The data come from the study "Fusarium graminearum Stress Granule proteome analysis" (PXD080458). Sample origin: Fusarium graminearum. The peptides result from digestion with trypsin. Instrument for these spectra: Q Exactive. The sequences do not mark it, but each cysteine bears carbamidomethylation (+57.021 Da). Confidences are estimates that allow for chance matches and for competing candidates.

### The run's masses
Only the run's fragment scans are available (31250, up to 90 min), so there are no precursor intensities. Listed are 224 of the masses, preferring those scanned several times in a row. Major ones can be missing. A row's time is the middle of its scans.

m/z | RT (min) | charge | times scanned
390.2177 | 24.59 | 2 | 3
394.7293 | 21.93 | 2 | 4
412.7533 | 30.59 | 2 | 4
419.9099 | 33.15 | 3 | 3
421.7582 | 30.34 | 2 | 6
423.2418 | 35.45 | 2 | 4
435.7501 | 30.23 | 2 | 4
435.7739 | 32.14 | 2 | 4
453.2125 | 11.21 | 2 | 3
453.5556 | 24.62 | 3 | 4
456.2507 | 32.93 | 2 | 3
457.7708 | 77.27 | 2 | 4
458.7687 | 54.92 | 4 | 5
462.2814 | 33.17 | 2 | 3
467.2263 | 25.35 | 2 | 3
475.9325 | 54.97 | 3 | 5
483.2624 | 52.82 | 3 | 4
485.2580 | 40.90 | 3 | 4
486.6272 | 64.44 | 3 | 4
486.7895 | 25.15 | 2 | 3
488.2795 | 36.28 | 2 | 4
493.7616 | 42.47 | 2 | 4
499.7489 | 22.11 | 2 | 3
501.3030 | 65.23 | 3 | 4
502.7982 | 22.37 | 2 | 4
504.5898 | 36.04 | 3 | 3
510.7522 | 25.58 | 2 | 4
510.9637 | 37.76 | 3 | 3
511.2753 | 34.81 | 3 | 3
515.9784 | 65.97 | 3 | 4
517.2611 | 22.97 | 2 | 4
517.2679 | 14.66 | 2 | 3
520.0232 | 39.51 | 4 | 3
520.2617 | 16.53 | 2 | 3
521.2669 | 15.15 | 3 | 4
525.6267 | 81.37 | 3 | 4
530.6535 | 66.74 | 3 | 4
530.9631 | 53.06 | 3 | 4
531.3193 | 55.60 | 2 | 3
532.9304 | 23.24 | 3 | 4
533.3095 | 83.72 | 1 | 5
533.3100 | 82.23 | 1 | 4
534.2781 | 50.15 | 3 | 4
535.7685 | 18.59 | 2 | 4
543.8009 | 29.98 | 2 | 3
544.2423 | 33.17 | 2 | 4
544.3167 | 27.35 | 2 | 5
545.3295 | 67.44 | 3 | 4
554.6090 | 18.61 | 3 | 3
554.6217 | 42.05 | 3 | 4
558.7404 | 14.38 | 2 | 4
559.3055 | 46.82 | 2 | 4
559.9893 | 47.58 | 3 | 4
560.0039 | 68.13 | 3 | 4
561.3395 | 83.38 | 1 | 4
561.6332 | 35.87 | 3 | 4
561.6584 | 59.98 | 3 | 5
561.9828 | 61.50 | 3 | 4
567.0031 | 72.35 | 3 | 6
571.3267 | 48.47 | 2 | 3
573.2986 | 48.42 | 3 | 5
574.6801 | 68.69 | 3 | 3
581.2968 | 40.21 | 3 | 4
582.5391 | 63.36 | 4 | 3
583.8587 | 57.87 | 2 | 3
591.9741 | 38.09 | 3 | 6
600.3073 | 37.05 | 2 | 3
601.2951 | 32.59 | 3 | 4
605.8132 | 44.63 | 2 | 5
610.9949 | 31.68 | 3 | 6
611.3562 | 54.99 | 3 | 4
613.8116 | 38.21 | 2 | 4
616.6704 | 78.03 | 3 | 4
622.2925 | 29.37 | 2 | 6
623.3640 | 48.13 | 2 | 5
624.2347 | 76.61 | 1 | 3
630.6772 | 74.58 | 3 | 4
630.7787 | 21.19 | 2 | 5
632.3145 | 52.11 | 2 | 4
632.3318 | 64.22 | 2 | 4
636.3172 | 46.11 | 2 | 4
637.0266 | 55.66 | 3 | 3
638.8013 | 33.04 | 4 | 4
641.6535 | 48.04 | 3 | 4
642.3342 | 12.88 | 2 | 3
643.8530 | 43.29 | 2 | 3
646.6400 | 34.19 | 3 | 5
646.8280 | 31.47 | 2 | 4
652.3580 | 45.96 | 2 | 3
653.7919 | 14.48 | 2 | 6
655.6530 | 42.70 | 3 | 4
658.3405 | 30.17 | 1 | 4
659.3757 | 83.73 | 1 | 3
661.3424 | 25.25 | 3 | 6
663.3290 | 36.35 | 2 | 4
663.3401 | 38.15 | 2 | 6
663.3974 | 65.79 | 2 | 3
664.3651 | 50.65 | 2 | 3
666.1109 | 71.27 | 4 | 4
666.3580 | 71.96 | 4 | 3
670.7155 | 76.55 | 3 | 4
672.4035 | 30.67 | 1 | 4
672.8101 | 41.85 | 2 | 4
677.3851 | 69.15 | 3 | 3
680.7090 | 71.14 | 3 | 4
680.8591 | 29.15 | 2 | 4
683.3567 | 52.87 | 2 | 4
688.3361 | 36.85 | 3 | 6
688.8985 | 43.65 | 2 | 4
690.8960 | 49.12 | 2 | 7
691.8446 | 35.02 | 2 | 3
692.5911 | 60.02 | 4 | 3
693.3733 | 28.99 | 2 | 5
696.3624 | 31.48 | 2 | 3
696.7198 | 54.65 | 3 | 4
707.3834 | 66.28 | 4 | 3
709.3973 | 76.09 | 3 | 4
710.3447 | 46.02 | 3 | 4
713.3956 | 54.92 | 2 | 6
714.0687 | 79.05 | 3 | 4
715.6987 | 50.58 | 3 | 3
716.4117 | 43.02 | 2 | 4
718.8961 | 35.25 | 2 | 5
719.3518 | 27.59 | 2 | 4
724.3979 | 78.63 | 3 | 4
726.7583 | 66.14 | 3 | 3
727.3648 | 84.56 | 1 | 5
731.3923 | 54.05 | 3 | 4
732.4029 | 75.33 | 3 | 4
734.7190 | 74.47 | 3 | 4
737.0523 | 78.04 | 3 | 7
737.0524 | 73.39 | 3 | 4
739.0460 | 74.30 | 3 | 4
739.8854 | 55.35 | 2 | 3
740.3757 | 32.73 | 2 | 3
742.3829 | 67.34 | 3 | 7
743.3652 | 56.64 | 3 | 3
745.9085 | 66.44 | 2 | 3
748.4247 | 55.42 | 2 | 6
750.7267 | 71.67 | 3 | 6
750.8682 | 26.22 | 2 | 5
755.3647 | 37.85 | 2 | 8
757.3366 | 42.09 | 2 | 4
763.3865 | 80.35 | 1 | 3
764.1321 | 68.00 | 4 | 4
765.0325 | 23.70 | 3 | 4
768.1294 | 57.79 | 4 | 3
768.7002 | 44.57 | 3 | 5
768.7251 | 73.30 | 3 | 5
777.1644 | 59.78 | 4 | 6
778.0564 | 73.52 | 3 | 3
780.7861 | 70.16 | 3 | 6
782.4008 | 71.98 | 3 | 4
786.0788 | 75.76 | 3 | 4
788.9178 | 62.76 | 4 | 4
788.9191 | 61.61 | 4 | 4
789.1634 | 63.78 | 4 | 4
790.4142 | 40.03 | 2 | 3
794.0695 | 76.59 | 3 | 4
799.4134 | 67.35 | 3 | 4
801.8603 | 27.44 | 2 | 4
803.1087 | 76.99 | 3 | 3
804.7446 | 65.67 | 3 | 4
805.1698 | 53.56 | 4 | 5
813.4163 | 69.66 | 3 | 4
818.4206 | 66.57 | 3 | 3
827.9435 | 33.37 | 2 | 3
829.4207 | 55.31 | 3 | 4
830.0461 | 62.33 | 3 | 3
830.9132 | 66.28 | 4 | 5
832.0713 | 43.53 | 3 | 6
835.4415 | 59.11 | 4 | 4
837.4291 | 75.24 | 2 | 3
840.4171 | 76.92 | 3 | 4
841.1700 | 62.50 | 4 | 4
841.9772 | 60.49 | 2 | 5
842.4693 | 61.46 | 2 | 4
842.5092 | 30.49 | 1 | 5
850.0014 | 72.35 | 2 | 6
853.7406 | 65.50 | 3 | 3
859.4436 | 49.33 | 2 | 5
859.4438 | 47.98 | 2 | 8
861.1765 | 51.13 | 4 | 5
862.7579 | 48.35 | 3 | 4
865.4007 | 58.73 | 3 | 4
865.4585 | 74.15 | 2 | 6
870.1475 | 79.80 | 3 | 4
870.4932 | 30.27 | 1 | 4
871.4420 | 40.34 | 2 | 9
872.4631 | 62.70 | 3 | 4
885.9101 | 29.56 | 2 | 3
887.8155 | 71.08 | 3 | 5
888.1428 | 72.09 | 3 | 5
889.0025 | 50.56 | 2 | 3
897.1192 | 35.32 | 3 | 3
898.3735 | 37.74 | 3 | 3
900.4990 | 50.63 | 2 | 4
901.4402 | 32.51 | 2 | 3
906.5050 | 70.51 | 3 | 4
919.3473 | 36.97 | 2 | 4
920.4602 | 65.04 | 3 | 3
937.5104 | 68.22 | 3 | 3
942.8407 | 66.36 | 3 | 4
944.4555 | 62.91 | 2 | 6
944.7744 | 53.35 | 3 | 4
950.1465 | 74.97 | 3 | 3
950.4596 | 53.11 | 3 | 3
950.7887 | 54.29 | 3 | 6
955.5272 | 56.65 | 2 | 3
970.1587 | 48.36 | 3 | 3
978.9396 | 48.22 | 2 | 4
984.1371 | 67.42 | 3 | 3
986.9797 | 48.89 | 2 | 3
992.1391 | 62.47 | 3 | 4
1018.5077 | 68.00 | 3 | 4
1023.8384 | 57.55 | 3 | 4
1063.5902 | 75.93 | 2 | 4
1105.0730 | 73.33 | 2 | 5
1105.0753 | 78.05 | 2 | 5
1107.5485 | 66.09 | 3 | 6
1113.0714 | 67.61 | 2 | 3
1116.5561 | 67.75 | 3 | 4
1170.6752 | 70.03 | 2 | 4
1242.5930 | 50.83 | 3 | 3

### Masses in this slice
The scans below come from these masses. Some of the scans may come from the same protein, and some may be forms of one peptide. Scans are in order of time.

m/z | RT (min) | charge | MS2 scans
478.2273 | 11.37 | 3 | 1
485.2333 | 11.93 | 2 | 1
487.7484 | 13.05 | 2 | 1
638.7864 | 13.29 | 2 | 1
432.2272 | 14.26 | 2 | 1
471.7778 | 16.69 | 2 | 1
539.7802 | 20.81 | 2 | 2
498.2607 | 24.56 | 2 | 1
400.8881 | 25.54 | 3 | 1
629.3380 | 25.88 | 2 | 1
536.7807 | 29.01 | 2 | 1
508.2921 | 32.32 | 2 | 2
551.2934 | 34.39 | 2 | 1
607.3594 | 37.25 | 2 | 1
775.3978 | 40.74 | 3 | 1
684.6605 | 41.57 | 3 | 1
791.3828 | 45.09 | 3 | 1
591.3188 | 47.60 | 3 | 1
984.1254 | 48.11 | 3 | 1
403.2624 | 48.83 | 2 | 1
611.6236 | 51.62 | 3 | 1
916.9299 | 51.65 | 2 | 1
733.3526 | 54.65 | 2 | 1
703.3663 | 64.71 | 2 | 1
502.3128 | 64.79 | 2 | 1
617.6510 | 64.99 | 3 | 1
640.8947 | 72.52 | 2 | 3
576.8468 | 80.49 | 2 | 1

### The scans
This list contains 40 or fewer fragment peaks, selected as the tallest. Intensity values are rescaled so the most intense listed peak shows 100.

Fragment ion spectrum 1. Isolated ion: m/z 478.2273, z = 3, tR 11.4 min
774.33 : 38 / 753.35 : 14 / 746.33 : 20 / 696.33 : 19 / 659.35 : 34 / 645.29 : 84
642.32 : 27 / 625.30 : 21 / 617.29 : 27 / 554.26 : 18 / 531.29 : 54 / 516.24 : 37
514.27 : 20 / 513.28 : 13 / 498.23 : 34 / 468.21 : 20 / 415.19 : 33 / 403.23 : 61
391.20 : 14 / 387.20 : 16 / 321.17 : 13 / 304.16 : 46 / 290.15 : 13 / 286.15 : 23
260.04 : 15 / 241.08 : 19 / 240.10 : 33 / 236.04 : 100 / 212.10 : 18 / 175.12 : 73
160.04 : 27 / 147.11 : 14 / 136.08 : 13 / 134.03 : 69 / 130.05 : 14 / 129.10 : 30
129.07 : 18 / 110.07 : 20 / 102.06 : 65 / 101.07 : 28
Top hit: REETEEQQVER
Conf.: high, 99%
From: GTP cyclohydrolase 1 (MDCFG202_LOCUS232174, A0A2H3H3T7, Gibberella zeae)
Peak annotations:
175.12 → y1
304.16 → y2
403.23 → y3
531.29 → y4
659.35 → y5
286.15 → b2
415.19 → b3
516.24 → b4
645.29 → b5
774.33 → b6
513.28 → y4-H2O
514.27 → y4-NH3
642.32 → y5-NH3
321.17 → y5-H2O²⁺
498.23 → b4-H2O
387.20 → a3
617.29 → a5
746.33 → a6
101.07 → imm Q
102.06 → imm E

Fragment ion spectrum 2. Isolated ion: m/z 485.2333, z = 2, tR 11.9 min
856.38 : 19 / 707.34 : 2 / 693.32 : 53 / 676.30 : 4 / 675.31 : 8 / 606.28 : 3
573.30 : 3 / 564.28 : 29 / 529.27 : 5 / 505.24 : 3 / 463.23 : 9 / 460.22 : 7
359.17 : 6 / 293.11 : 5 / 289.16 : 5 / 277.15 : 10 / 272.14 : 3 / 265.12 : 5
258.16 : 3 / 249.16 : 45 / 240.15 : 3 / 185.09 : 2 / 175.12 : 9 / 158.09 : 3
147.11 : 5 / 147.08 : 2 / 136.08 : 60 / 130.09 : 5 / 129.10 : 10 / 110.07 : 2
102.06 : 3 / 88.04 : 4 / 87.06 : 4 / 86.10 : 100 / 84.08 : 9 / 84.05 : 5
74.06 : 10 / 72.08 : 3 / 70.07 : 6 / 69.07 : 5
Top hit: IYETSSNR
Conf.: high, 99%
From: ubiquitinyl hydrolase 1 (FUG_LOCUS421377, A0A4E9ECG9, Gibberella zeae)
Peak annotations:
175.12 → y1
289.16 → y2
463.23 → y4
564.28 → y5
693.32 → y6
856.38 → y7
277.15 → b2
158.09 → y1-NH3
272.14 → y2-NH3
359.17 → y3-NH3
675.31 → y6-H2O
249.16 → a2
265.12 → int(YE-CO)
293.11 → int(YE)
74.06 → imm T
84.05 → imm E-H2O
86.10 → imm L/I
87.06 → imm N
102.06 → imm E
136.08 → imm Y

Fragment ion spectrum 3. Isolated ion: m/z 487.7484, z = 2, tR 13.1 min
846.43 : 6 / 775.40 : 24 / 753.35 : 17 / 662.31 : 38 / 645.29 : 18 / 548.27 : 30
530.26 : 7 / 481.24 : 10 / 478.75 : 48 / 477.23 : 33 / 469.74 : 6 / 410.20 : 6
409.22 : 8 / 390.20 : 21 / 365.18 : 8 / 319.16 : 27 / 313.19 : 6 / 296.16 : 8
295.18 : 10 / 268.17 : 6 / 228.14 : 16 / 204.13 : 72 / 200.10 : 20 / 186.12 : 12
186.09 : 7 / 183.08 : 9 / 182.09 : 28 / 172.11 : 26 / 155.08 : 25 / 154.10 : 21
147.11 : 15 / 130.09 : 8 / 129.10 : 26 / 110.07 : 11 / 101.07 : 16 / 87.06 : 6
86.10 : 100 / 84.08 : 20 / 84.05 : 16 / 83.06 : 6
Top hit: QALNASADGK
Conf.: high, 99%
From: Acetyltransferase component of pyruvate dehydrogenase complex (FUG_LOCUS416559, A0A2H3GBH7, Gibberella zeae)
Peak annotations:
147.11 → y1
204.13 → y2
319.16 → y3
390.20 → y4
477.23 → y5
548.27 → y6
662.31 → y7
775.40 → y8
846.43 → y9
200.10 → b2
313.19 → b3
129.10 → y1-H2O
130.09 → y1-NH3
186.12 → y2-H2O
530.26 → y6-H2O
645.29 → y7-NH3
182.09 → b2-H2O
183.08 → b2-NH3
295.18 → b3-H2O
296.16 → b3-NH3
409.22 → b4-H2O
410.20 → b4-NH3
481.24 → b5-NH3
753.35 → b8-H2O
101.07 → a1
172.11 → a2
478.75 → p-H2O²⁺
186.09 → int(NA)
228.14 → int(LN)
84.05 → imm Q-NH3
84.08 → imm K-NH3
86.10 → imm L/I
87.06 → imm N

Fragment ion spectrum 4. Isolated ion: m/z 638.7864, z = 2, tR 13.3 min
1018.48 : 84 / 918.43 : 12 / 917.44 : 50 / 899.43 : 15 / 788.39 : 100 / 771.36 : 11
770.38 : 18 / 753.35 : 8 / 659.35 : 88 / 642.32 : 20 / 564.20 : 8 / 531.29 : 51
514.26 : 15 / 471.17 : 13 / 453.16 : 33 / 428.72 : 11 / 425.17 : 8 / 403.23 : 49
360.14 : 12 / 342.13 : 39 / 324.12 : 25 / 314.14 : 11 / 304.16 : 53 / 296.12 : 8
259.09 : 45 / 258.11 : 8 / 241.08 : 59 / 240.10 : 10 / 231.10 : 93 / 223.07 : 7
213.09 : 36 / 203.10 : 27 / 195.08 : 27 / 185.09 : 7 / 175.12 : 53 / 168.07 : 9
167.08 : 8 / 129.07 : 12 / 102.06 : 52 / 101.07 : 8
Compared with scan 1, this peptide measures about 156.10 Da lighter. The peaks in common include that scan's y1, y2, y3, y4 and y5. Shifted by that mass: scan 1's b3 to 259.09 (b2 here), b4 to 360.14 (b3 here).
Top hit: EETEEQQVER
Conf.: high, 99%
From: GTP cyclohydrolase 1 (MDCFG202_LOCUS232174, A0A2H3H3T7, Gibberella zeae)
Peak annotations:
175.12 → y1
304.16 → y2
403.23 → y3
531.29 → y4
659.35 → y5
788.39 → y6
917.44 → y7
1018.48 → y8
259.09 → b2
360.14 → b3
514.26 → y4-NH3
642.32 → y5-NH3
770.38 → y6-H2O
771.36 → y6-NH3
899.43 → y7-H2O
241.08 → b2-H2O
342.13 → b3-H2O
471.17 → b4-H2O
102.06 → a1
231.10 → a2
240.10 → int(EQ-H2O)
258.11 → int(EQ)
101.07 → imm Q

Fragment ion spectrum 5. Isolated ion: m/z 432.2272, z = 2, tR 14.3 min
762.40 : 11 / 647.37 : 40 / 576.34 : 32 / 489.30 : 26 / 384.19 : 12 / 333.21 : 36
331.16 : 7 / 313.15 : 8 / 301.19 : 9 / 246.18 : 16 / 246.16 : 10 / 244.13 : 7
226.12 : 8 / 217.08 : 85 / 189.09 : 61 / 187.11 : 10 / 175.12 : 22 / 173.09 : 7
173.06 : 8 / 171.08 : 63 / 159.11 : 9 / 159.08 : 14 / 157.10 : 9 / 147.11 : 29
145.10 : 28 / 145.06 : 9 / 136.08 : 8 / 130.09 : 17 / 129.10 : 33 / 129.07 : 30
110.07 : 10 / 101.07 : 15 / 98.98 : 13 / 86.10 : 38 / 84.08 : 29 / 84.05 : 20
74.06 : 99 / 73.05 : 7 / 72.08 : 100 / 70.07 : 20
Top hit: TDASGVSVK
Conf.: high, 99%
From: Transcription initiation factor IIE subunit beta (FUG_LOCUS502, A0A2H3FL55, Gibberella zeae)
Peak annotations:
147.11 → y1
246.18 → y2
333.21 → y3
489.30 → y5
576.34 → y6
647.37 → y7
762.40 → y8
217.08 → b2
129.10 → y1-H2O
130.09 → y1-NH3
74.06 → a1
189.09 → a2
145.06 → int(SG)
157.10 → int(GV)
159.08 → int(AS)
159.11 → int(VS-CO)
187.11 → int(VS)
226.12 → int(SGV-H2O)
244.13 → int(SGV)
331.16 → int(SGVS)
72.08 → imm V
84.08 → imm K-NH3

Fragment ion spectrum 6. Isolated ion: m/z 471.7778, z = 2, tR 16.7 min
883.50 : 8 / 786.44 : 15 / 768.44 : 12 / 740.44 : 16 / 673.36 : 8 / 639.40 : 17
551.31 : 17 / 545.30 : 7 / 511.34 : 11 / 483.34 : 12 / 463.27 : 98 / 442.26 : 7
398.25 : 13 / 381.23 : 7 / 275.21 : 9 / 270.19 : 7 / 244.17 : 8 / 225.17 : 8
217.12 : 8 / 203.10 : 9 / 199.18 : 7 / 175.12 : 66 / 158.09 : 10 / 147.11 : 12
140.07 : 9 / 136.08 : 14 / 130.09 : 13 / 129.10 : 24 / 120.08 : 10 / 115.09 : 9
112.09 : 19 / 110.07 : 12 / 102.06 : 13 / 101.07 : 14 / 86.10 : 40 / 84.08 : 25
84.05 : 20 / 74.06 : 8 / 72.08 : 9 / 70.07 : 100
Top hit: RLQIQER
Conf.: high, 99%
From: GTP cyclohydrolase 1 (MDCFG202_LOCUS232174, A0A2H3H3T7, Gibberella zeae)
Peak annotations:
175.12 → y1
545.30 → y4
786.44 → y6
270.19 → b2
398.25 → b3
511.34 → b4
639.40 → b5
768.44 → b6
158.09 → y1-NH3
381.23 → b3-NH3
483.34 → a4
740.44 → a6
463.27 → p-NH3²⁺
84.05 → imm E-H2O
86.10 → imm L/I
101.07 → imm Q
102.06 → imm E
112.09 → imm R-NH3

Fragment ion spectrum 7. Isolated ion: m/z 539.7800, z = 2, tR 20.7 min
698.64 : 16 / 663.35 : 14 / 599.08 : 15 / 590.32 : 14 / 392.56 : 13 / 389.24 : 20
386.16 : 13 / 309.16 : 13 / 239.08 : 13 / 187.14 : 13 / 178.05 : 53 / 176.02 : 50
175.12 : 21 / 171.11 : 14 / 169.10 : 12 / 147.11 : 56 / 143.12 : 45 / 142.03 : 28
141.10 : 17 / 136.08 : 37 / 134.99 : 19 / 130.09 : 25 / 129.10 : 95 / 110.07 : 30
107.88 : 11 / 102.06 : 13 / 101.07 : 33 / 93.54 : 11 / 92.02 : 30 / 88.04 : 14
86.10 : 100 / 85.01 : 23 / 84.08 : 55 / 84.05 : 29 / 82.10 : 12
Top hit: none found

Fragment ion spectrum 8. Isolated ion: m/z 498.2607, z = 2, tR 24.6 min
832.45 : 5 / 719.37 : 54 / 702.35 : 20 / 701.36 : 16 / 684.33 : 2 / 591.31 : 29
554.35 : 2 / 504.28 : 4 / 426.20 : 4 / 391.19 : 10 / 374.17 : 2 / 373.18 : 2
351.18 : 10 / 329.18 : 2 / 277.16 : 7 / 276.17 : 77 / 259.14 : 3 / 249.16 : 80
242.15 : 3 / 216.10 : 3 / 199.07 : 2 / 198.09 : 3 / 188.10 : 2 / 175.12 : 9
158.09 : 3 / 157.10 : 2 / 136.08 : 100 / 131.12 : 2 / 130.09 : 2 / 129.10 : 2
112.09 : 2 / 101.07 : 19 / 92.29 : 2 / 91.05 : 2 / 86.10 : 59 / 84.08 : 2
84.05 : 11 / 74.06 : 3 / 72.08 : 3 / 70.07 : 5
Top hit: YIQSLDTR
Conf.: high, 99%
From: Geranylgeranyl transferase type-2 subunit beta (FUG_LOCUS425968, A0A679NGT3, Gibberella zeae)
Peak annotations:
175.12 → y1
276.17 → y2
391.19 → y3
504.28 → y4
591.31 → y5
719.37 → y6
832.45 → y7
277.16 → b2
158.09 → y1-NH3
373.18 → y3-H2O
374.17 → y3-NH3
701.36 → y6-H2O
351.18 → y6-H2O²⁺
259.14 → b2-H2O
702.35 → b6-H2O
249.16 → a2
188.10 → int(QS-CO)
198.09 → int(QS-H2O)
216.10 → int(QS)
242.15 → int(IQ)
329.18 → int(IQS)
74.06 → imm T
84.05 → imm Q-NH3
86.10 → imm L/I
101.07 → imm Q
112.09 → imm R-NH3
136.08 → imm Y

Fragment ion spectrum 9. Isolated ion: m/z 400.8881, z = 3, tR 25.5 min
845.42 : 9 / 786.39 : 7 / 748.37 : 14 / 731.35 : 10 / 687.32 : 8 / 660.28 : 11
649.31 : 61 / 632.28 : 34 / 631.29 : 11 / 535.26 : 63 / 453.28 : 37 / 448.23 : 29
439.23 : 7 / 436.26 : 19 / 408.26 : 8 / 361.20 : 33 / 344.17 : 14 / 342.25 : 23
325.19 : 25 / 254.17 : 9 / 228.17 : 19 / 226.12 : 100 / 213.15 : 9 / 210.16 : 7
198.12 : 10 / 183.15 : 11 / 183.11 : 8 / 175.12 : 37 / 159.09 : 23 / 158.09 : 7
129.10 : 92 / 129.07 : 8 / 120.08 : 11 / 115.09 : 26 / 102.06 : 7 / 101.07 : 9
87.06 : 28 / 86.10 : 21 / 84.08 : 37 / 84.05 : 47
Top hit: KVPQVNSSWR
Conf.: high, 99%
From: Acetyltransferase component of pyruvate dehydrogenase complex (FUG_LOCUS416559, A0A2H3GBH7, Gibberella zeae)
Peak annotations:
175.12 → y1
361.20 → y2
448.23 → y3
535.26 → y4
649.31 → y5
748.37 → y6
228.17 → b2
453.28 → b4
158.09 → y1-NH3
344.17 → y2-NH3
631.29 → y5-H2O
632.28 → y5-NH3
731.35 → y6-NH3
210.16 → b2-H2O
436.26 → b4-NH3
325.19 → b6-NH3²⁺
198.12 → int(PQ-CO)
226.12 → int(PQ)
439.23 → int(PQVN)
84.05 → imm Q-NH3
84.08 → imm K-NH3
87.06 → imm N
101.07 → imm Q
159.09 → imm W

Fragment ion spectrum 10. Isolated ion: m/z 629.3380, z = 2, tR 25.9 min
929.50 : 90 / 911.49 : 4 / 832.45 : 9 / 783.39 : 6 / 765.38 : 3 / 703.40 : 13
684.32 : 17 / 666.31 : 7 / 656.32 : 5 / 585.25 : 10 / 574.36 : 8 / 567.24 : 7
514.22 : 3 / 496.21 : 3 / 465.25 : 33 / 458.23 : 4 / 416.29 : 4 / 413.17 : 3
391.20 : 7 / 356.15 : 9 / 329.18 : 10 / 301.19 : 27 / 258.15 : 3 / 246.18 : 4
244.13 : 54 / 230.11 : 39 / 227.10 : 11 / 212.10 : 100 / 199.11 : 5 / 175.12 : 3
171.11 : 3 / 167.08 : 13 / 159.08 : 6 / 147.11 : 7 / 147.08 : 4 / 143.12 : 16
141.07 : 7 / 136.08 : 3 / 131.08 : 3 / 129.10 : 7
Top hit: ASAVPEEGTAVVK
Conf.: high, 99%
From: GTP cyclohydrolase 1 (MDCFG202_LOCUS232174, A0A2H3H3T7, Gibberella zeae)
Peak annotations:
147.11 → y1
246.18 → y2
416.29 → y4
574.36 → y6
703.40 → y7
832.45 → y8
929.50 → y9
465.25 → y9²⁺
159.08 → b2
230.11 → b3
329.18 → b4
684.32 → b7
129.10 → y1-H2O
911.49 → y9-H2O
141.07 → b2-H2O
212.10 → b3-H2O
666.31 → b7-H2O
131.08 → a2
301.19 → a4
656.32 → a7
143.12 → int(AV-CO)
171.11 → int(AV)
199.11 → int(PE-CO)
227.10 → int(PE)
258.15 → int(SAV)
356.15 → int(PEE)
413.17 → int(PEEG)
514.22 → int(PEEGT)
585.25 → int(PEEGTA)

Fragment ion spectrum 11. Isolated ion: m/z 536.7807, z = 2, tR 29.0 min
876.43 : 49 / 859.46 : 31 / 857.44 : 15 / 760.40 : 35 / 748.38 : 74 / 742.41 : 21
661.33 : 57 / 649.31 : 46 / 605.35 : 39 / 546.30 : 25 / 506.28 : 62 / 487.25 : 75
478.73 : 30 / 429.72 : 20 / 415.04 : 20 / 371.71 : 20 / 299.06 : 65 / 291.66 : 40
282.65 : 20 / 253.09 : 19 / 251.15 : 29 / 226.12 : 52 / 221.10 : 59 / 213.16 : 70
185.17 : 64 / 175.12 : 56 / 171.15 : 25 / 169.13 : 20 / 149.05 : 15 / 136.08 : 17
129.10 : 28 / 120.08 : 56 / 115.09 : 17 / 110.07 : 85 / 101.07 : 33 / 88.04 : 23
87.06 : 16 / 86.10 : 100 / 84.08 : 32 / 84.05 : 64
Compared with scan 9, this peptide measures about 128.10 Da lighter. The peaks in common include scan 9's y1, y5 and y6.
Top hit: VPQVNSSWR
Conf.: high, 99%
From: Acetyltransferase component of pyruvate dehydrogenase complex (FUG_LOCUS416559, A0A2H3GBH7, Gibberella zeae)
Peak annotations:
175.12 → y1
649.31 → y5
748.38 → y6
876.43 → y7
487.25 → y8²⁺
429.72 → y7-H2O²⁺
478.73 → y8-NH3²⁺
169.13 → a2
84.05 → imm Q-NH3
87.06 → imm N
101.07 → imm Q

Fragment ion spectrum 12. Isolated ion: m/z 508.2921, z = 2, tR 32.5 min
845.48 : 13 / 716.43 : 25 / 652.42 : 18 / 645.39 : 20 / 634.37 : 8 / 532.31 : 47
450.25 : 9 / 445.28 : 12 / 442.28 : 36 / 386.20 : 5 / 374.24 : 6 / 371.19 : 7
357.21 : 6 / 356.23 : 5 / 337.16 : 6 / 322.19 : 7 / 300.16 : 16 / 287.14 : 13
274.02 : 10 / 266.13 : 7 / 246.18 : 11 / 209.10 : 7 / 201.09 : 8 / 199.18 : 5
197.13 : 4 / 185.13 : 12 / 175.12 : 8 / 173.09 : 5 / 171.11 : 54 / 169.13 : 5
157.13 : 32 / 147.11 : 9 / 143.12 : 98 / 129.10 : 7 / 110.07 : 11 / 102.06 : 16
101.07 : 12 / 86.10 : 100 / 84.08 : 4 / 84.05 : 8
Top hit: GLEAISAQVK
Conf.: high, 99%
From: Acetyltransferase component of pyruvate dehydrogenase complex (FUG_LOCUS416559, A0A2H3GBH7, Gibberella zeae)
Peak annotations:
147.11 → y1
246.18 → y2
374.24 → y3
445.28 → y4
532.31 → y5
645.39 → y6
716.43 → y7
845.48 → y8
171.11 → b2
300.16 → b3
371.19 → b4
129.10 → y1-H2O
356.23 → y3-H2O
357.21 → y3-NH3
143.12 → a2
157.13 → int(AI-CO)
173.09 → int(EA-CO)
185.13 → int(AI)
201.09 → int(EA)
287.14 → int(SAQ)
386.20 → int(SAQV)
84.05 → imm E-H2O
84.08 → imm K-NH3
86.10 → imm L/I
101.07 → imm Q
102.06 → imm E

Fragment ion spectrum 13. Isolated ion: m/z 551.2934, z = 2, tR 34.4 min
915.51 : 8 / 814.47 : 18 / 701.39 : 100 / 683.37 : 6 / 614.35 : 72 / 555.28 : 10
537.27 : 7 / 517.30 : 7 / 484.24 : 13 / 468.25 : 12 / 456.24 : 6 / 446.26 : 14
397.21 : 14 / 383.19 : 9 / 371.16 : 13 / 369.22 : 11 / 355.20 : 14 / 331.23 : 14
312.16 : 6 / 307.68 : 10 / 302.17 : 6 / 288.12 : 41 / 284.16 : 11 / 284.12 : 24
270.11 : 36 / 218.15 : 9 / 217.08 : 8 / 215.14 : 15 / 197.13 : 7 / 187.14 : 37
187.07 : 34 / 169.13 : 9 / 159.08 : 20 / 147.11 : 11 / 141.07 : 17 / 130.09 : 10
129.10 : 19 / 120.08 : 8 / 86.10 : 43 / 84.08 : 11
Top hit: ADTLSPADLAK
Conf.: high, 99%
From: Septin-type G domain-containing protein (FUG_LOCUS421379, A0A2H3HEW1, Gibberella zeae)
Peak annotations:
147.11 → y1
218.15 → y2
331.23 → y3
446.26 → y4
517.30 → y5
614.35 → y6
307.68 → y6²⁺
701.39 → y7
814.47 → y8
915.51 → y9
187.07 → b2
288.12 → b3
129.10 → y1-H2O
130.09 → y1-NH3
683.37 → y7-H2O
270.11 → b3-H2O
383.19 → b4-H2O
159.08 → a2
187.14 → int(TL-CO)
197.13 → int(TL-H2O)
215.14 → int(TL)
217.08 → int(DT)
284.12 → int(PAD)
284.16 → int(TLS-H2O)
302.17 → int(TLS)
369.22 → int(LSPA)
371.16 → int(SPAD)
397.21 → int(PADL)
468.25 → int(PADLA)
84.08 → imm K-NH3
86.10 → imm L/I

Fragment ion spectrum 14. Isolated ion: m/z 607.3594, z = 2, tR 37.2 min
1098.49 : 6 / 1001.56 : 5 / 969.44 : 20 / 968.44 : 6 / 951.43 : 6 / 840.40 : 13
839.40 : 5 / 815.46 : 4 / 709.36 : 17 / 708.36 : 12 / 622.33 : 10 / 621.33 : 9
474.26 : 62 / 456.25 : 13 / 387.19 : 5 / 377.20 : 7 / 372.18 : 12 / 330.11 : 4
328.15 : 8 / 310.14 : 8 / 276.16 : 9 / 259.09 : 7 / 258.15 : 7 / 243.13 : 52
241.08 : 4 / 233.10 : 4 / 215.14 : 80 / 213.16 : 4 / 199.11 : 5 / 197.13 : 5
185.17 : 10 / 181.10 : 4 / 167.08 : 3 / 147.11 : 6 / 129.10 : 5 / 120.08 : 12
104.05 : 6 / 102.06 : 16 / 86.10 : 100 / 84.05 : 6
Top hit: IVSVIEAQNIK
Conf.: fairly high, 90%
From: Septin-type G domain-containing protein (FUG_LOCUS421379, A0A2H3HEW1, Gibberella zeae)
Peak annotations:
147.11 → y1
815.46 → y7
1001.56 → y9
213.16 → b2
129.10 → y1-H2O
185.17 → a2
84.05 → imm E-H2O
86.10 → imm L/I
102.06 → imm E
Probable co-eluting peptide: LEEMSFPTEK/2 at m/z 605.79, with b2 243.13, y2 276.16, b3 372.18, y3 377.20, y4 474.26, y5 621.33, y6 708.36, y7 839.40, y8 968.44

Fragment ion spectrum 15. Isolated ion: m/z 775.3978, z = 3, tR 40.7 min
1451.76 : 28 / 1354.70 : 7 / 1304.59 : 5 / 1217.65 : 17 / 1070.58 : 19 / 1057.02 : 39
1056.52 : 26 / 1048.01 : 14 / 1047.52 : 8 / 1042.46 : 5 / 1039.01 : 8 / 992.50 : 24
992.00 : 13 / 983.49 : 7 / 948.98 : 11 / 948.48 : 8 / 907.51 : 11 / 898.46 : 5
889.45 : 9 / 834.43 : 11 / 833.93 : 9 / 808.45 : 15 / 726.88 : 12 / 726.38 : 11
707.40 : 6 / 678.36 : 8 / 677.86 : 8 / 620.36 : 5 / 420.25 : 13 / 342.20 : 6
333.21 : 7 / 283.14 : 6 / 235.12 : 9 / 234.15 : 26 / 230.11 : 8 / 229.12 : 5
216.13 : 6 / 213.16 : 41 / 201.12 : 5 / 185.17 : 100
Top hit: LVESTQTNPHFYVTSSLSVSK
Conf.: high, 99%
From: Acetyltransferase component of pyruvate dehydrogenase complex (FUG_LOCUS416559, A0A2H3GBH7, Gibberella zeae)
Peak annotations:
234.15 → y2
333.21 → y3
420.25 → y4
620.36 → y6
707.40 → y7
808.45 → y8
907.51 → y9
1070.58 → y10
1217.65 → y11
1354.70 → y12
677.86 → y12²⁺
1451.76 → y13
726.38 → y13²⁺
833.93 → y15²⁺
948.48 → y17²⁺
992.00 → y18²⁺
1056.52 → y19²⁺
213.16 → b2
342.20 → b3
216.13 → y2-H2O
889.45 → y16-NH3²⁺
983.49 → y18-NH3²⁺
1047.52 → y19-H2O²⁺
1048.01 → y19-NH3²⁺
185.17 → a2
201.12 → int(VT)
229.12 → int(VE)
230.11 → int(TQ)
235.12 → int(PH)
678.36 → y12²⁺ 13C
726.88 → y13²⁺ 13C
834.43 → y15²⁺ 13C
948.98 → y17²⁺ 13C
992.50 → y18²⁺ 13C
1057.02 → y19²⁺ 13C

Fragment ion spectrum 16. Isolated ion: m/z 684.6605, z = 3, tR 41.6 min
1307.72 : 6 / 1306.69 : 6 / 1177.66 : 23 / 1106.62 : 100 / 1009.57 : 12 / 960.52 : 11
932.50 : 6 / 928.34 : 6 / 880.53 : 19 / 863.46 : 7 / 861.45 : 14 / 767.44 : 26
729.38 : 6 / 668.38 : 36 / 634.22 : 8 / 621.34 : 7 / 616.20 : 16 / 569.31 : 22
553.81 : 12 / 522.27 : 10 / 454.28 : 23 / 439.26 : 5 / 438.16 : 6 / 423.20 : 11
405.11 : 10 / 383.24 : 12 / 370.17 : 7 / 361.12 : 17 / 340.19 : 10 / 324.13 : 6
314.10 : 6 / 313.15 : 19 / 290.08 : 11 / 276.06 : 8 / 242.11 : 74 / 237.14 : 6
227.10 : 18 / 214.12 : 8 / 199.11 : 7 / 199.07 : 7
Top hit: (ac)-AQAGTDCEAPELVVDAHVK
Conf.: high, 99%
From: Geranylgeranyl transferase type-2 subunit beta (FUG_LOCUS425968, A0A679NGT3, Gibberella zeae)
Peak annotations:
383.24 → y3
454.28 → y4
569.31 → y5
668.38 → y6
767.44 → y7
880.53 → y8
1009.57 → y9
1106.62 → y10
553.81 → y10²⁺
1177.66 → y11
1306.69 → y12
242.11 → b2
313.15 → b3
370.17 → b4
928.34 → b9-H2O
214.12 → a2
199.11 → int(PE-CO)
227.10 → int(PE)
237.14 → int(HV)
276.06 → int(DC)
290.08 → int(CE)
324.13 → int(DAH)
340.19 → int(PEL)
361.12 → int(CEA)
405.11 → int(DCE)
423.20 → int(VDAH)
439.26 → int(PELV)

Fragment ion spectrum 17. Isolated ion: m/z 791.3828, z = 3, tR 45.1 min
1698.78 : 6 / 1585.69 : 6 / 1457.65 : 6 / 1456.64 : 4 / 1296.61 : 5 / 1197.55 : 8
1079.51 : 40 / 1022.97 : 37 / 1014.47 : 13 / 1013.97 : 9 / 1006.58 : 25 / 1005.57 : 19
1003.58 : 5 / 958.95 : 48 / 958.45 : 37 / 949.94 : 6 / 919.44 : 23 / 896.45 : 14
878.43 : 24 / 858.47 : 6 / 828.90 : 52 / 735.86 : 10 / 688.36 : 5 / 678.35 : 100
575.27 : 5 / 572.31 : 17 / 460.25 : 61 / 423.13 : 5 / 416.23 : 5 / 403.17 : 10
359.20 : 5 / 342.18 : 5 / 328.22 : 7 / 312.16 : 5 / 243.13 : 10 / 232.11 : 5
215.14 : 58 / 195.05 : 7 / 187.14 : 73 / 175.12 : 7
Top hit: TLLECVGEDPDREGLLDTPSR
Conf.: high, 99%
From: GTP cyclohydrolase 1 (MDCFG202_LOCUS232174, A0A2H3H3T7, Gibberella zeae)
Peak annotations:
175.12 → y1
359.20 → y3
460.25 → y4
688.36 → y6
858.47 → y8
572.31 → y10²⁺
678.35 → y12²⁺
735.86 → y13²⁺
828.90 → y15²⁺
878.43 → y16²⁺
958.45 → y17²⁺
1022.97 → y18²⁺
1079.51 → y19²⁺
215.14 → b2
328.22 → b3
342.18 → y3-NH3
949.94 → y17-NH3²⁺
1013.97 → y18-H2O²⁺
187.14 → a2
243.13 → int(LE)
403.17 → int(LEC)
958.95 → y17²⁺ 13C
1014.47 → y18-H2O²⁺ 13C

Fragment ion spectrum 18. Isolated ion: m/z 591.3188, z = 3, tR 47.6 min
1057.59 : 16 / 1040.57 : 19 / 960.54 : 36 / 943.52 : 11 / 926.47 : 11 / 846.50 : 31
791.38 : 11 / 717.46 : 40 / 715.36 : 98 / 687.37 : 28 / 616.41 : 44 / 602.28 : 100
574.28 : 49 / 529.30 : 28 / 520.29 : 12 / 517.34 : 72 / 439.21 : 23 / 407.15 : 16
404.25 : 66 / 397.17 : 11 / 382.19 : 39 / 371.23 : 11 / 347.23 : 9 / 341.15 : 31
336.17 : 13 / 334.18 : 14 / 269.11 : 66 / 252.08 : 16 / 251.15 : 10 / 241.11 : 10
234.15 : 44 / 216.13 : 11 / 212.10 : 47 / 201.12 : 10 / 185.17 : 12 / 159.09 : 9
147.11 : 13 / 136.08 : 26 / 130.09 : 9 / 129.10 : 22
Top hit: MHIGYIPNETVIGLSK
Conf.: high, 99%
From: GTP cyclohydrolase 1 (MDCFG202_LOCUS232174, A0A2H3H3T7, Gibberella zeae)
Peak annotations:
147.11 → y1
234.15 → y2
347.23 → y3
404.25 → y4
517.34 → y5
616.41 → y6
717.46 → y7
846.50 → y8
960.54 → y9
1057.59 → y10
529.30 → y10²⁺
269.11 → b2
382.19 → b3
439.21 → b4
602.28 → b5
715.36 → b6
926.47 → b8
129.10 → y1-H2O
130.09 → y1-NH3
216.13 → y2-H2O
943.52 → y9-NH3
1040.57 → y10-NH3
520.29 → y10-H2O²⁺
687.37 → y13-NH3²⁺
241.11 → a2
574.28 → a5
201.12 → int(TV)
212.10 → int(PN)
251.15 → int(HI)
334.18 → int(IGY)
341.15 → int(PNE)
371.23 → int(TVIG)
136.08 → imm Y

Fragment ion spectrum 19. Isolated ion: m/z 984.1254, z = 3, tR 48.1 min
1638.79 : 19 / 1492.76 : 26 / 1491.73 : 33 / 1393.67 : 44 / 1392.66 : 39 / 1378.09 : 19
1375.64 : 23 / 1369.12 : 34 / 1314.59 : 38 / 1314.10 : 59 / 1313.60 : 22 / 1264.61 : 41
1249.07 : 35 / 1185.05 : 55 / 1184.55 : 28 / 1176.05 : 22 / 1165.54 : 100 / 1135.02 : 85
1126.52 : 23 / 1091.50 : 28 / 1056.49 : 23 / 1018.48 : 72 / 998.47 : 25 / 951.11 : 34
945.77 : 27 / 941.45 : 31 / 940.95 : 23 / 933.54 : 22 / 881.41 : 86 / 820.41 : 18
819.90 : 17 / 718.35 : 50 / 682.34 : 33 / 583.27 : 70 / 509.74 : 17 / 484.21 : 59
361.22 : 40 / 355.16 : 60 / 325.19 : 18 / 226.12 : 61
Top hit: VPQEEVSADDNQFVQVFHYQNDVSR
Conf.: high, 99%
From: ubiquitinyl hydrolase 1 (FUG_LOCUS421377, A0A4E9ECG9, Gibberella zeae)
Peak annotations:
361.22 → y3
718.35 → y6
881.41 → y7
1018.48 → y8
509.74 → y8²⁺
1165.54 → y9
1264.61 → y10
1392.66 → y11
1491.73 → y12
1638.79 → y13
819.90 → y13²⁺
940.95 → y15²⁺
998.47 → y16²⁺
1091.50 → y18²⁺
1135.02 → y19²⁺
1184.55 → y20²⁺
1249.07 → y21²⁺
1313.60 → y22²⁺
951.11 → y24³⁺
325.19 → b3
583.27 → b5
682.34 → b6
1375.64 → y11-NH3
1126.52 → y19-NH3²⁺
1176.05 → y20-NH3²⁺
1369.12 → y23-NH3²⁺
226.12 → int(PQ)
355.16 → int(PQE)
484.21 → int(PQEE)
941.45 → y15²⁺ 13C
1185.05 → y20²⁺ 13C
1314.10 → y22²⁺ 13C
1393.67 → y11 13C

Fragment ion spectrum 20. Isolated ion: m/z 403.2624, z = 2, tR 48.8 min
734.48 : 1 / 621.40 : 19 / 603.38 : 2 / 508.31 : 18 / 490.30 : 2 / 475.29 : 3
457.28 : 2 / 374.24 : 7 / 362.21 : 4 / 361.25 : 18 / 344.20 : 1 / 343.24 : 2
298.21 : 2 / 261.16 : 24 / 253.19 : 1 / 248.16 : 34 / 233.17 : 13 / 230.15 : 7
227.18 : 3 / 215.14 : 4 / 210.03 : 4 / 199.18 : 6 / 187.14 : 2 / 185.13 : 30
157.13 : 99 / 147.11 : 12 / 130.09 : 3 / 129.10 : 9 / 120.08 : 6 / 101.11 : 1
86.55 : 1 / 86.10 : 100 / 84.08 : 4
Top hit: ALLFLTK
Conf.: high, 99%
From: GTP cyclohydrolase 1 (MDCFG202_LOCUS232174, A0A2H3H3T7, Gibberella zeae)
Peak annotations:
147.11 → y1
248.16 → y2
361.25 → y3
508.31 → y4
621.40 → y5
734.48 → y6
185.13 → b2
298.21 → b3
129.10 → y1-H2O
130.09 → y1-NH3
230.15 → y2-H2O
343.24 → y3-H2O
490.30 → y4-H2O
603.38 → y5-H2O
157.13 → a2
187.14 → int(LT-CO)
199.18 → int(LL-CO)
215.14 → int(LT)
227.18 → int(LL)
233.17 → int(LF-CO)
261.16 → int(LF)
344.20 → int(FLT-H2O)
362.21 → int(FLT)
374.24 → int(LLF)
475.29 → int(LFLT)
84.08 → imm K-NH3
86.10 → imm L/I
101.11 → imm K
120.08 → imm F

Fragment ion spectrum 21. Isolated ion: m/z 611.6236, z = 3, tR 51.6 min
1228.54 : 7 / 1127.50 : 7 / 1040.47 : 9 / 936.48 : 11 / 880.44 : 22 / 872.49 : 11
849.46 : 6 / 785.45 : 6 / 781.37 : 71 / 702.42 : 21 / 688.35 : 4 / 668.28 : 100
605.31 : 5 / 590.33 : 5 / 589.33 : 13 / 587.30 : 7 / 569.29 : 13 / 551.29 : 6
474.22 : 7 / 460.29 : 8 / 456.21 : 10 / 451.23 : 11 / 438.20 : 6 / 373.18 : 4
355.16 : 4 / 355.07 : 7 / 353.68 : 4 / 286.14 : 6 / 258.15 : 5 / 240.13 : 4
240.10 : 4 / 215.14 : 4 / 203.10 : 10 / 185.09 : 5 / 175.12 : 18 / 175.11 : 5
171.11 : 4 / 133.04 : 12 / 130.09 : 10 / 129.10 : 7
Top hit: TTTSTITSCVLGCFER
Conf.: high, 99%
From: GTP cyclohydrolase 1 (MDCFG202_LOCUS232174, A0A2H3H3T7, Gibberella zeae)
Peak annotations:
175.12 → y1
451.23 → y3
668.28 → y5
781.37 → y6
880.44 → y7
1040.47 → y8
1127.50 → y9
1228.54 → y10
203.10 → b2
605.31 → b6
185.09 → b2-H2O
286.14 → b3-H2O
373.18 → b4-H2O
474.22 → b5-H2O
587.30 → b6-H2O
688.35 → b7-H2O
175.11 → a2
171.11 → int(LG)
215.14 → int(TI)
133.04 → imm C(cam)

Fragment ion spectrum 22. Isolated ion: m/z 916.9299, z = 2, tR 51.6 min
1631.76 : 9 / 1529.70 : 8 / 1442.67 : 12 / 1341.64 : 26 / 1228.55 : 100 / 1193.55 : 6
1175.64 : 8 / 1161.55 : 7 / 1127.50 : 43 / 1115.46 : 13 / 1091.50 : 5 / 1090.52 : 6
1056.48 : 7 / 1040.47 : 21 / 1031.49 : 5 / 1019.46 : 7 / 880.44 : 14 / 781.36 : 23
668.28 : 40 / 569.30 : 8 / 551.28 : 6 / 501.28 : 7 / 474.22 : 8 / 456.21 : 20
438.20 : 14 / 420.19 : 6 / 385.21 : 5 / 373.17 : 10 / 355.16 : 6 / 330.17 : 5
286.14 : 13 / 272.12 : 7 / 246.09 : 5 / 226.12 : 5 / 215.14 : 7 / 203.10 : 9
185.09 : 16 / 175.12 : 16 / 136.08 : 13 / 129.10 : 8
The same neutral mass as scan 21, in a different charge state and at about the same time. The peaks in common include scan 21's b2, y1, y5, y6, y7, y8, y9 and y10.
Top hit: TTTSTITSCVLGCFER
Conf.: high, 99%
From: GTP cyclohydrolase 1 (MDCFG202_LOCUS232174, A0A2H3H3T7, Gibberella zeae)
Peak annotations:
175.12 → y1
668.28 → y5
781.36 → y6
880.44 → y7
1040.47 → y8
1127.50 → y9
1228.55 → y10
1341.64 → y11
1442.67 → y12
203.10 → b2
1529.70 → b14
185.09 → b2-H2O
286.14 → b3-H2O
373.17 → b4-H2O
474.22 → b5-H2O
215.14 → int(TI)

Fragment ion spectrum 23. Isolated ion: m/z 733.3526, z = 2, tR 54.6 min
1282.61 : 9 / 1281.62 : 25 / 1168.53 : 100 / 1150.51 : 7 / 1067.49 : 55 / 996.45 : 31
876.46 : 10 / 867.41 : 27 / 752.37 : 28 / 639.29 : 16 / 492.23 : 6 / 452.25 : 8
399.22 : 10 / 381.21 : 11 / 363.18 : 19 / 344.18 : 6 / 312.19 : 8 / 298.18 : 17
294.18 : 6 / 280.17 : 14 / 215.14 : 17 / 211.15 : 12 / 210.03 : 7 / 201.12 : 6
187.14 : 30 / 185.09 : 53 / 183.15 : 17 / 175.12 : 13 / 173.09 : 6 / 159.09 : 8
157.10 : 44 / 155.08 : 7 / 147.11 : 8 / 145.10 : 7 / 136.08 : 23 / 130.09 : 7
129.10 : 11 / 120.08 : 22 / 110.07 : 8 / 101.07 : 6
Top hit: SPITAEDLFEGMR
Conf.: high, 99%
From: Deoxyhypusine synthase (FUG_LOCUS431682, A0A4U9F7E9, Gibberella zeae)
Peak annotations:
175.12 → y1
363.18 → y3
492.23 → y4
639.29 → y5
752.37 → y6
867.41 → y7
996.45 → y8
1067.49 → y9
1168.53 → y10
1281.62 → y11
185.09 → b2
298.18 → b3
399.22 → b4
280.17 → b3-H2O
381.21 → b4-H2O
452.25 → b5-H2O
157.10 → a2
145.10 → int(TA-CO)
155.08 → int(TA-H2O)
173.09 → int(TA)
183.15 → int(PI-CO)
187.14 → int(IT-CO)
211.15 → int(PI)
215.14 → int(IT)
294.18 → int(PIT-H2O)
312.19 → int(PIT)
120.08 → imm F

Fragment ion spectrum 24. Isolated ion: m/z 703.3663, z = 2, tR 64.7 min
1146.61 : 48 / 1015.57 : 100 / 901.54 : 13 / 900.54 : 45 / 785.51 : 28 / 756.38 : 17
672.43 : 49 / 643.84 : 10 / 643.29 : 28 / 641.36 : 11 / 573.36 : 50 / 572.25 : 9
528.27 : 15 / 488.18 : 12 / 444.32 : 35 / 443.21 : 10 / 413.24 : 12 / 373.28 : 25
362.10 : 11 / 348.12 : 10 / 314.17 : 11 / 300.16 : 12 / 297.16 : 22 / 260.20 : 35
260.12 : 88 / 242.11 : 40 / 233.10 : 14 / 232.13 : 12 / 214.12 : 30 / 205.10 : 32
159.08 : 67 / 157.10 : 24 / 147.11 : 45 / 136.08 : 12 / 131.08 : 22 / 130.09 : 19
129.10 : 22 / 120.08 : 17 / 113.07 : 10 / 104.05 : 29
Top hit: TGTMDDLVEALIK
Conf.: high, 99%
From: ubiquitinyl hydrolase 1 (FUG_LOCUS421377, A0A4E9ECG9, Gibberella zeae)
Peak annotations:
147.11 → y1
260.20 → y2
373.28 → y3
444.32 → y4
573.36 → y5
672.43 → y6
785.51 → y7
900.54 → y8
1015.57 → y9
1146.61 → y10
159.08 → b2
260.12 → b3
129.10 → y1-H2O
130.09 → y1-NH3
643.84 → y12-H2O²⁺
242.11 → b3-H2O
488.18 → b5-H2O
131.08 → a2
232.13 → a3
205.10 → int(TM-CO)
233.10 → int(TM)
300.16 → int(VEA)
314.17 → int(EAL)
348.12 → int(TMD)
362.10 → int(MDD)
413.24 → int(LVEA)
443.21 → int(DDLV)
104.05 → imm M

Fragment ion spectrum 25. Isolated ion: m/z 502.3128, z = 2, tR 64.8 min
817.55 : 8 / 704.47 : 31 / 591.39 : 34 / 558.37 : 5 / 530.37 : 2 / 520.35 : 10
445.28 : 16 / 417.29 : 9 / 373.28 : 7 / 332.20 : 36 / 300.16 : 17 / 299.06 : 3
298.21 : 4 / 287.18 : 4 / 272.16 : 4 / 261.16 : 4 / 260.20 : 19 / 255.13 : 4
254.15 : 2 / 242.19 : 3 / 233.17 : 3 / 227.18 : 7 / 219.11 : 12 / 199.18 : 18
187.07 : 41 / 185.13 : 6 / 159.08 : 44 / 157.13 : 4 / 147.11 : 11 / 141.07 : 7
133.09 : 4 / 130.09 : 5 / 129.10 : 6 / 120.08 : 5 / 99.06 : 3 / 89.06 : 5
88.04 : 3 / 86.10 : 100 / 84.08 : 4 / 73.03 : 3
Top hit: DALIAFILK
Conf.: high, 99%
From: Geranylgeranyl transferase type-2 subunit beta (FUG_LOCUS425968, A0A679NGT3, Gibberella zeae)
Peak annotations:
147.11 → y1
260.20 → y2
373.28 → y3
520.35 → y4
591.39 → y5
704.47 → y6
817.55 → y7
187.07 → b2
300.16 → b3
129.10 → y1-H2O
130.09 → y1-NH3
242.19 → y2-H2O
88.04 → a1
159.08 → a2
272.16 → a3
157.13 → int(AL-CO)
185.13 → int(AL)
199.18 → int(LI-CO)
219.11 → int(AF)
227.18 → int(LI)
233.17 → int(FI-CO)
261.16 → int(FI)
298.21 → int(ALI)
332.20 → int(IAF)
445.28 → int(LIAF)
84.08 → imm K-NH3
86.10 → imm L/I
120.08 → imm F

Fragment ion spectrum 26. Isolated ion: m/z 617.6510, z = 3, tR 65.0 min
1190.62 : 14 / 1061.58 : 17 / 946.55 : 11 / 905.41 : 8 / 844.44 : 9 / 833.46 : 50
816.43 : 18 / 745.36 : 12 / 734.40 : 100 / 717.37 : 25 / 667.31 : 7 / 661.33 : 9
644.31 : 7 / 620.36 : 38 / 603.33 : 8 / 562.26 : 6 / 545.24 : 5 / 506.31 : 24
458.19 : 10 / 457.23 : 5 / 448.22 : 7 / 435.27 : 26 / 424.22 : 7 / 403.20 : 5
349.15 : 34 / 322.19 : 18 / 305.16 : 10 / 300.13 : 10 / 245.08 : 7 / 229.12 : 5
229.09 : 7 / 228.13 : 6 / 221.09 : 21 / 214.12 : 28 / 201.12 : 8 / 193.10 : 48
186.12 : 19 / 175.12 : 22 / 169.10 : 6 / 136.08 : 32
Top hit: GYQVNVEDIVNNALFR
Conf.: high, 99%
From: GTP cyclohydrolase 1 (MDCFG202_LOCUS232174, A0A2H3H3T7, Gibberella zeae)
Peak annotations:
175.12 → y1
322.19 → y2
435.27 → y3
506.31 → y4
620.36 → y5
734.40 → y6
833.46 → y7
946.55 → y8
1061.58 → y9
1190.62 → y10
221.09 → b2
349.15 → b3
448.22 → b4
562.26 → b5
661.33 → b6
905.41 → b8
305.16 → y2-NH3
603.33 → y5-NH3
717.37 → y6-NH3
816.43 → y7-NH3
545.24 → b5-NH3
644.31 → b6-NH3
193.10 → a2
186.12 → int(VN-CO)
201.12 → int(VE-CO)
214.12 → int(VN)
228.13 → int(QV)
229.09 → int(NN)
229.12 → int(VE)
245.08 → int(ED)
300.13 → int(NNA)
457.23 → int(VEDI)
458.19 → int(NVED)
136.08 → imm Y

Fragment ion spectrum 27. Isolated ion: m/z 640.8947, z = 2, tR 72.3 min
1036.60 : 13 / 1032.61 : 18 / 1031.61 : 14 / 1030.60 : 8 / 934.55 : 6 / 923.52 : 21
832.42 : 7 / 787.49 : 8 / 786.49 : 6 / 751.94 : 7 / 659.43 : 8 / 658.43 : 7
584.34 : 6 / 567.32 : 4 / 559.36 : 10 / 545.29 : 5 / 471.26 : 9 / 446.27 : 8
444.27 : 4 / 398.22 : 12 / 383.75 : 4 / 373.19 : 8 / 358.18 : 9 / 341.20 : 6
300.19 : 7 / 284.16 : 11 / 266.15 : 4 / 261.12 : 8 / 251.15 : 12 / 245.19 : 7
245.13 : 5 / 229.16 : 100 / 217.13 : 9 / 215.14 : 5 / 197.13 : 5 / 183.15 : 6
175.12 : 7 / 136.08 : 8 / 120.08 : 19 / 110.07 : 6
Top hit: KVIENPLELLL
Conf.: fairly high, 90%
From: Acetyltransferase component of pyruvate dehydrogenase complex (FUG_LOCUS416559, A0A2H3GBH7, Gibberella zeae)
Peak annotations:
245.19 → y2
584.34 → b5
341.20 → b6²⁺
923.52 → b8
1036.60 → b9
567.32 → b5-NH3
284.16 → b5-NH3²⁺

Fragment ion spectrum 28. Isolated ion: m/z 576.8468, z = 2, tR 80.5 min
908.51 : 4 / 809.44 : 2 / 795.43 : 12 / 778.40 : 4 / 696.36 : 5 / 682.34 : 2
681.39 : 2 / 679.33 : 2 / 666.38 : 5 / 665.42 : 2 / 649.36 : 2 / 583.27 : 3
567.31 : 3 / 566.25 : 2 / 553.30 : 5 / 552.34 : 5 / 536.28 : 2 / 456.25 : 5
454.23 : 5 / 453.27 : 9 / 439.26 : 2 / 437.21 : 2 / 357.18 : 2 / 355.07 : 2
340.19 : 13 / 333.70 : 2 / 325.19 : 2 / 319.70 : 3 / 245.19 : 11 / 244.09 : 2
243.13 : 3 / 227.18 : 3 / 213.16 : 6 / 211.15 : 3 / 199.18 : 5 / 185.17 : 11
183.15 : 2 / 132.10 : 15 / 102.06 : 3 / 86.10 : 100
Compared with scan 27, this peptide measures about 128.10 Da lighter. Shared peaks include scan 27's y2. Shifted by that mass: scan 27's b5 to 456.25 (b4 here), b8 to 795.43 (b7 here), b9 to 908.51 (b8 here).
Top hit: VIENPLELLL
Conf.: high, 99%
From: Acetyltransferase component of pyruvate dehydrogenase complex (FUG_LOCUS416559, A0A2H3GBH7, Gibberella zeae)
Peak annotations:
132.10 → y1
245.19 → y2
213.16 → b2
456.25 → b4
553.30 → b5
666.38 → b6
795.43 → b7
908.51 → b8
227.18 → y2-H2O
536.28 → b5-NH3
649.36 → b6-NH3
778.40 → b7-NH3
185.17 → a2
183.15 → int(PL-CO)
211.15 → int(PL)
243.13 → int(IE)
244.09 → int(EN)
325.19 → int(NPL)
340.19 → int(PLE)
357.18 → int(IEN)
453.27 → int(PLEL)
454.23 → int(IENP)
86.10 → imm L/I
102.06 → imm E

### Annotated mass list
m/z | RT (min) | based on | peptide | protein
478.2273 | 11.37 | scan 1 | REETEEQQVER | GTP cyclohydrolase 1 (A0A2H3H3T7)
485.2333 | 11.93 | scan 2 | IYETSSNR | ubiquitinyl hydrolase 1 (A0A4E9ECG9)
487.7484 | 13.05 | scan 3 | QALNASADGK | Acetyltransferase component of pyruvate dehydrogenase complex (A0A2H3GBH7)
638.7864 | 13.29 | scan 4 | EETEEQQVER | GTP cyclohydrolase 1 (A0A2H3H3T7)
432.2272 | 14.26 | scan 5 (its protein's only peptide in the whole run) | TDASGVSVK | Transcription initiation factor IIE subunit beta (A0A2H3FL55) (rests on one peptide)
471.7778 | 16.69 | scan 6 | RLQIQER | GTP cyclohydrolase 1 (A0A2H3H3T7)
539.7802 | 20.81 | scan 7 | unknown | -
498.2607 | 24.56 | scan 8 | YIQSLDTR | Geranylgeranyl transferase type-2 subunit beta (A0A679NGT3)
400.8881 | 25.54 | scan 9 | KVPQVNSSWR | Acetyltransferase component of pyruvate dehydrogenase complex (A0A2H3GBH7)
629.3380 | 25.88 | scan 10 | ASAVPEEGTAVVK | GTP cyclohydrolase 1 (A0A2H3H3T7)
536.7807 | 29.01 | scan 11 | VPQVNSSWR | Acetyltransferase component of pyruvate dehydrogenase complex (A0A2H3GBH7)
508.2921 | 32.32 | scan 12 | GLEAISAQVK | Acetyltransferase component of pyruvate dehydrogenase complex (A0A2H3GBH7)
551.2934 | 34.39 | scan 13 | ADTLSPADLAK | Septin-type G domain-containing protein (A0A2H3HEW1)
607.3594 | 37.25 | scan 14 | IVSVIEAQNIK | Septin-type G domain-containing protein (A0A2H3HEW1)
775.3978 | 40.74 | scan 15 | LVESTQTNPHFYVTSSLSVSK | Acetyltransferase component of pyruvate dehydrogenase complex (A0A2H3GBH7)
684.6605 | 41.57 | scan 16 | (ac)-AQAGTDCEAPELVVDAHVK | Geranylgeranyl transferase type-2 subunit beta (A0A679NGT3)
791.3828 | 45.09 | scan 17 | TLLECVGEDPDREGLLDTPSR | GTP cyclohydrolase 1 (A0A2H3H3T7)
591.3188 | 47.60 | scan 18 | MHIGYIPNETVIGLSK | GTP cyclohydrolase 1 (A0A2H3H3T7)
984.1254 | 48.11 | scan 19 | VPQEEVSADDNQFVQVFHYQNDVSR | ubiquitinyl hydrolase 1 (A0A4E9ECG9)
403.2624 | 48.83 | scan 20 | ALLFLTK | GTP cyclohydrolase 1 (A0A2H3H3T7)
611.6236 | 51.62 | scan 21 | TTTSTITSCVLGCFER | GTP cyclohydrolase 1 (A0A2H3H3T7)
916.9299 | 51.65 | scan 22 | TTTSTITSCVLGCFER | GTP cyclohydrolase 1 (A0A2H3H3T7)
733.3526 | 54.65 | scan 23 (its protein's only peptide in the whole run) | SPITAEDLFEGMR | Deoxyhypusine synthase (A0A4U9F7E9) (rests on one peptide)
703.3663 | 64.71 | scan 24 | TGTMDDLVEALIK | ubiquitinyl hydrolase 1 (A0A4E9ECG9)
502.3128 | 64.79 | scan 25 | DALIAFILK | Geranylgeranyl transferase type-2 subunit beta (A0A679NGT3)
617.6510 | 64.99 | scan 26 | GYQVNVEDIVNNALFR | GTP cyclohydrolase 1 (A0A2H3H3T7)
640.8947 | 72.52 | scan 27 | KVIENPLELLL | Acetyltransferase component of pyruvate dehydrogenase complex (A0A2H3GBH7)
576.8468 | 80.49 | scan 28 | VIENPLELLL | Acetyltransferase component of pyruvate dehydrogenase complex (A0A2H3GBH7)

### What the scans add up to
- Scans 1, 4, 6, 10, 17, 18, 20, 21, 22 and 26: 9 peptides of GTP cyclohydrolase 1 (MDCFG202_LOCUS232174, A0A2H3H3T7, Gibberella zeae). These scans cover residues 89-101, 126-136, 146-166, 170-192, 221-236, 247-253 and 290-305 of its 322 residues.
- Scans 2, 19 and 24: 3 peptides of ubiquitinyl hydrolase 1 (FUG_LOCUS421377, A0A4E9ECG9, Gibberella zeae). These scans cover residues 1053-1065, 1080-1087 and 1112-1136 of its 1227 residues.
- Scans 3, 9, 11, 12, 15, 27 and 28: 7 peptides of Acetyltransferase component of pyruvate dehydrogenase complex (FUG_LOCUS416559, A0A2H3GBH7, Gibberella zeae). These scans cover residues 244-264, 270-279, 298-307, 341-350 and 446-456 of its 456 residues.
- Scans 8, 16 and 25: 3 peptides of Geranylgeranyl transferase type-2 subunit beta (FUG_LOCUS425968, A0A679NGT3, Gibberella zeae). These scans cover residues 2-28 and 262-270 of its 326 residues.
- Scans 13 and 14: 2 peptides of Septin-type G domain-containing protein (FUG_LOCUS421379, A0A2H3HEW1, Gibberella zeae). These scans cover residues 179-189 and 194-204 of its 385 residues.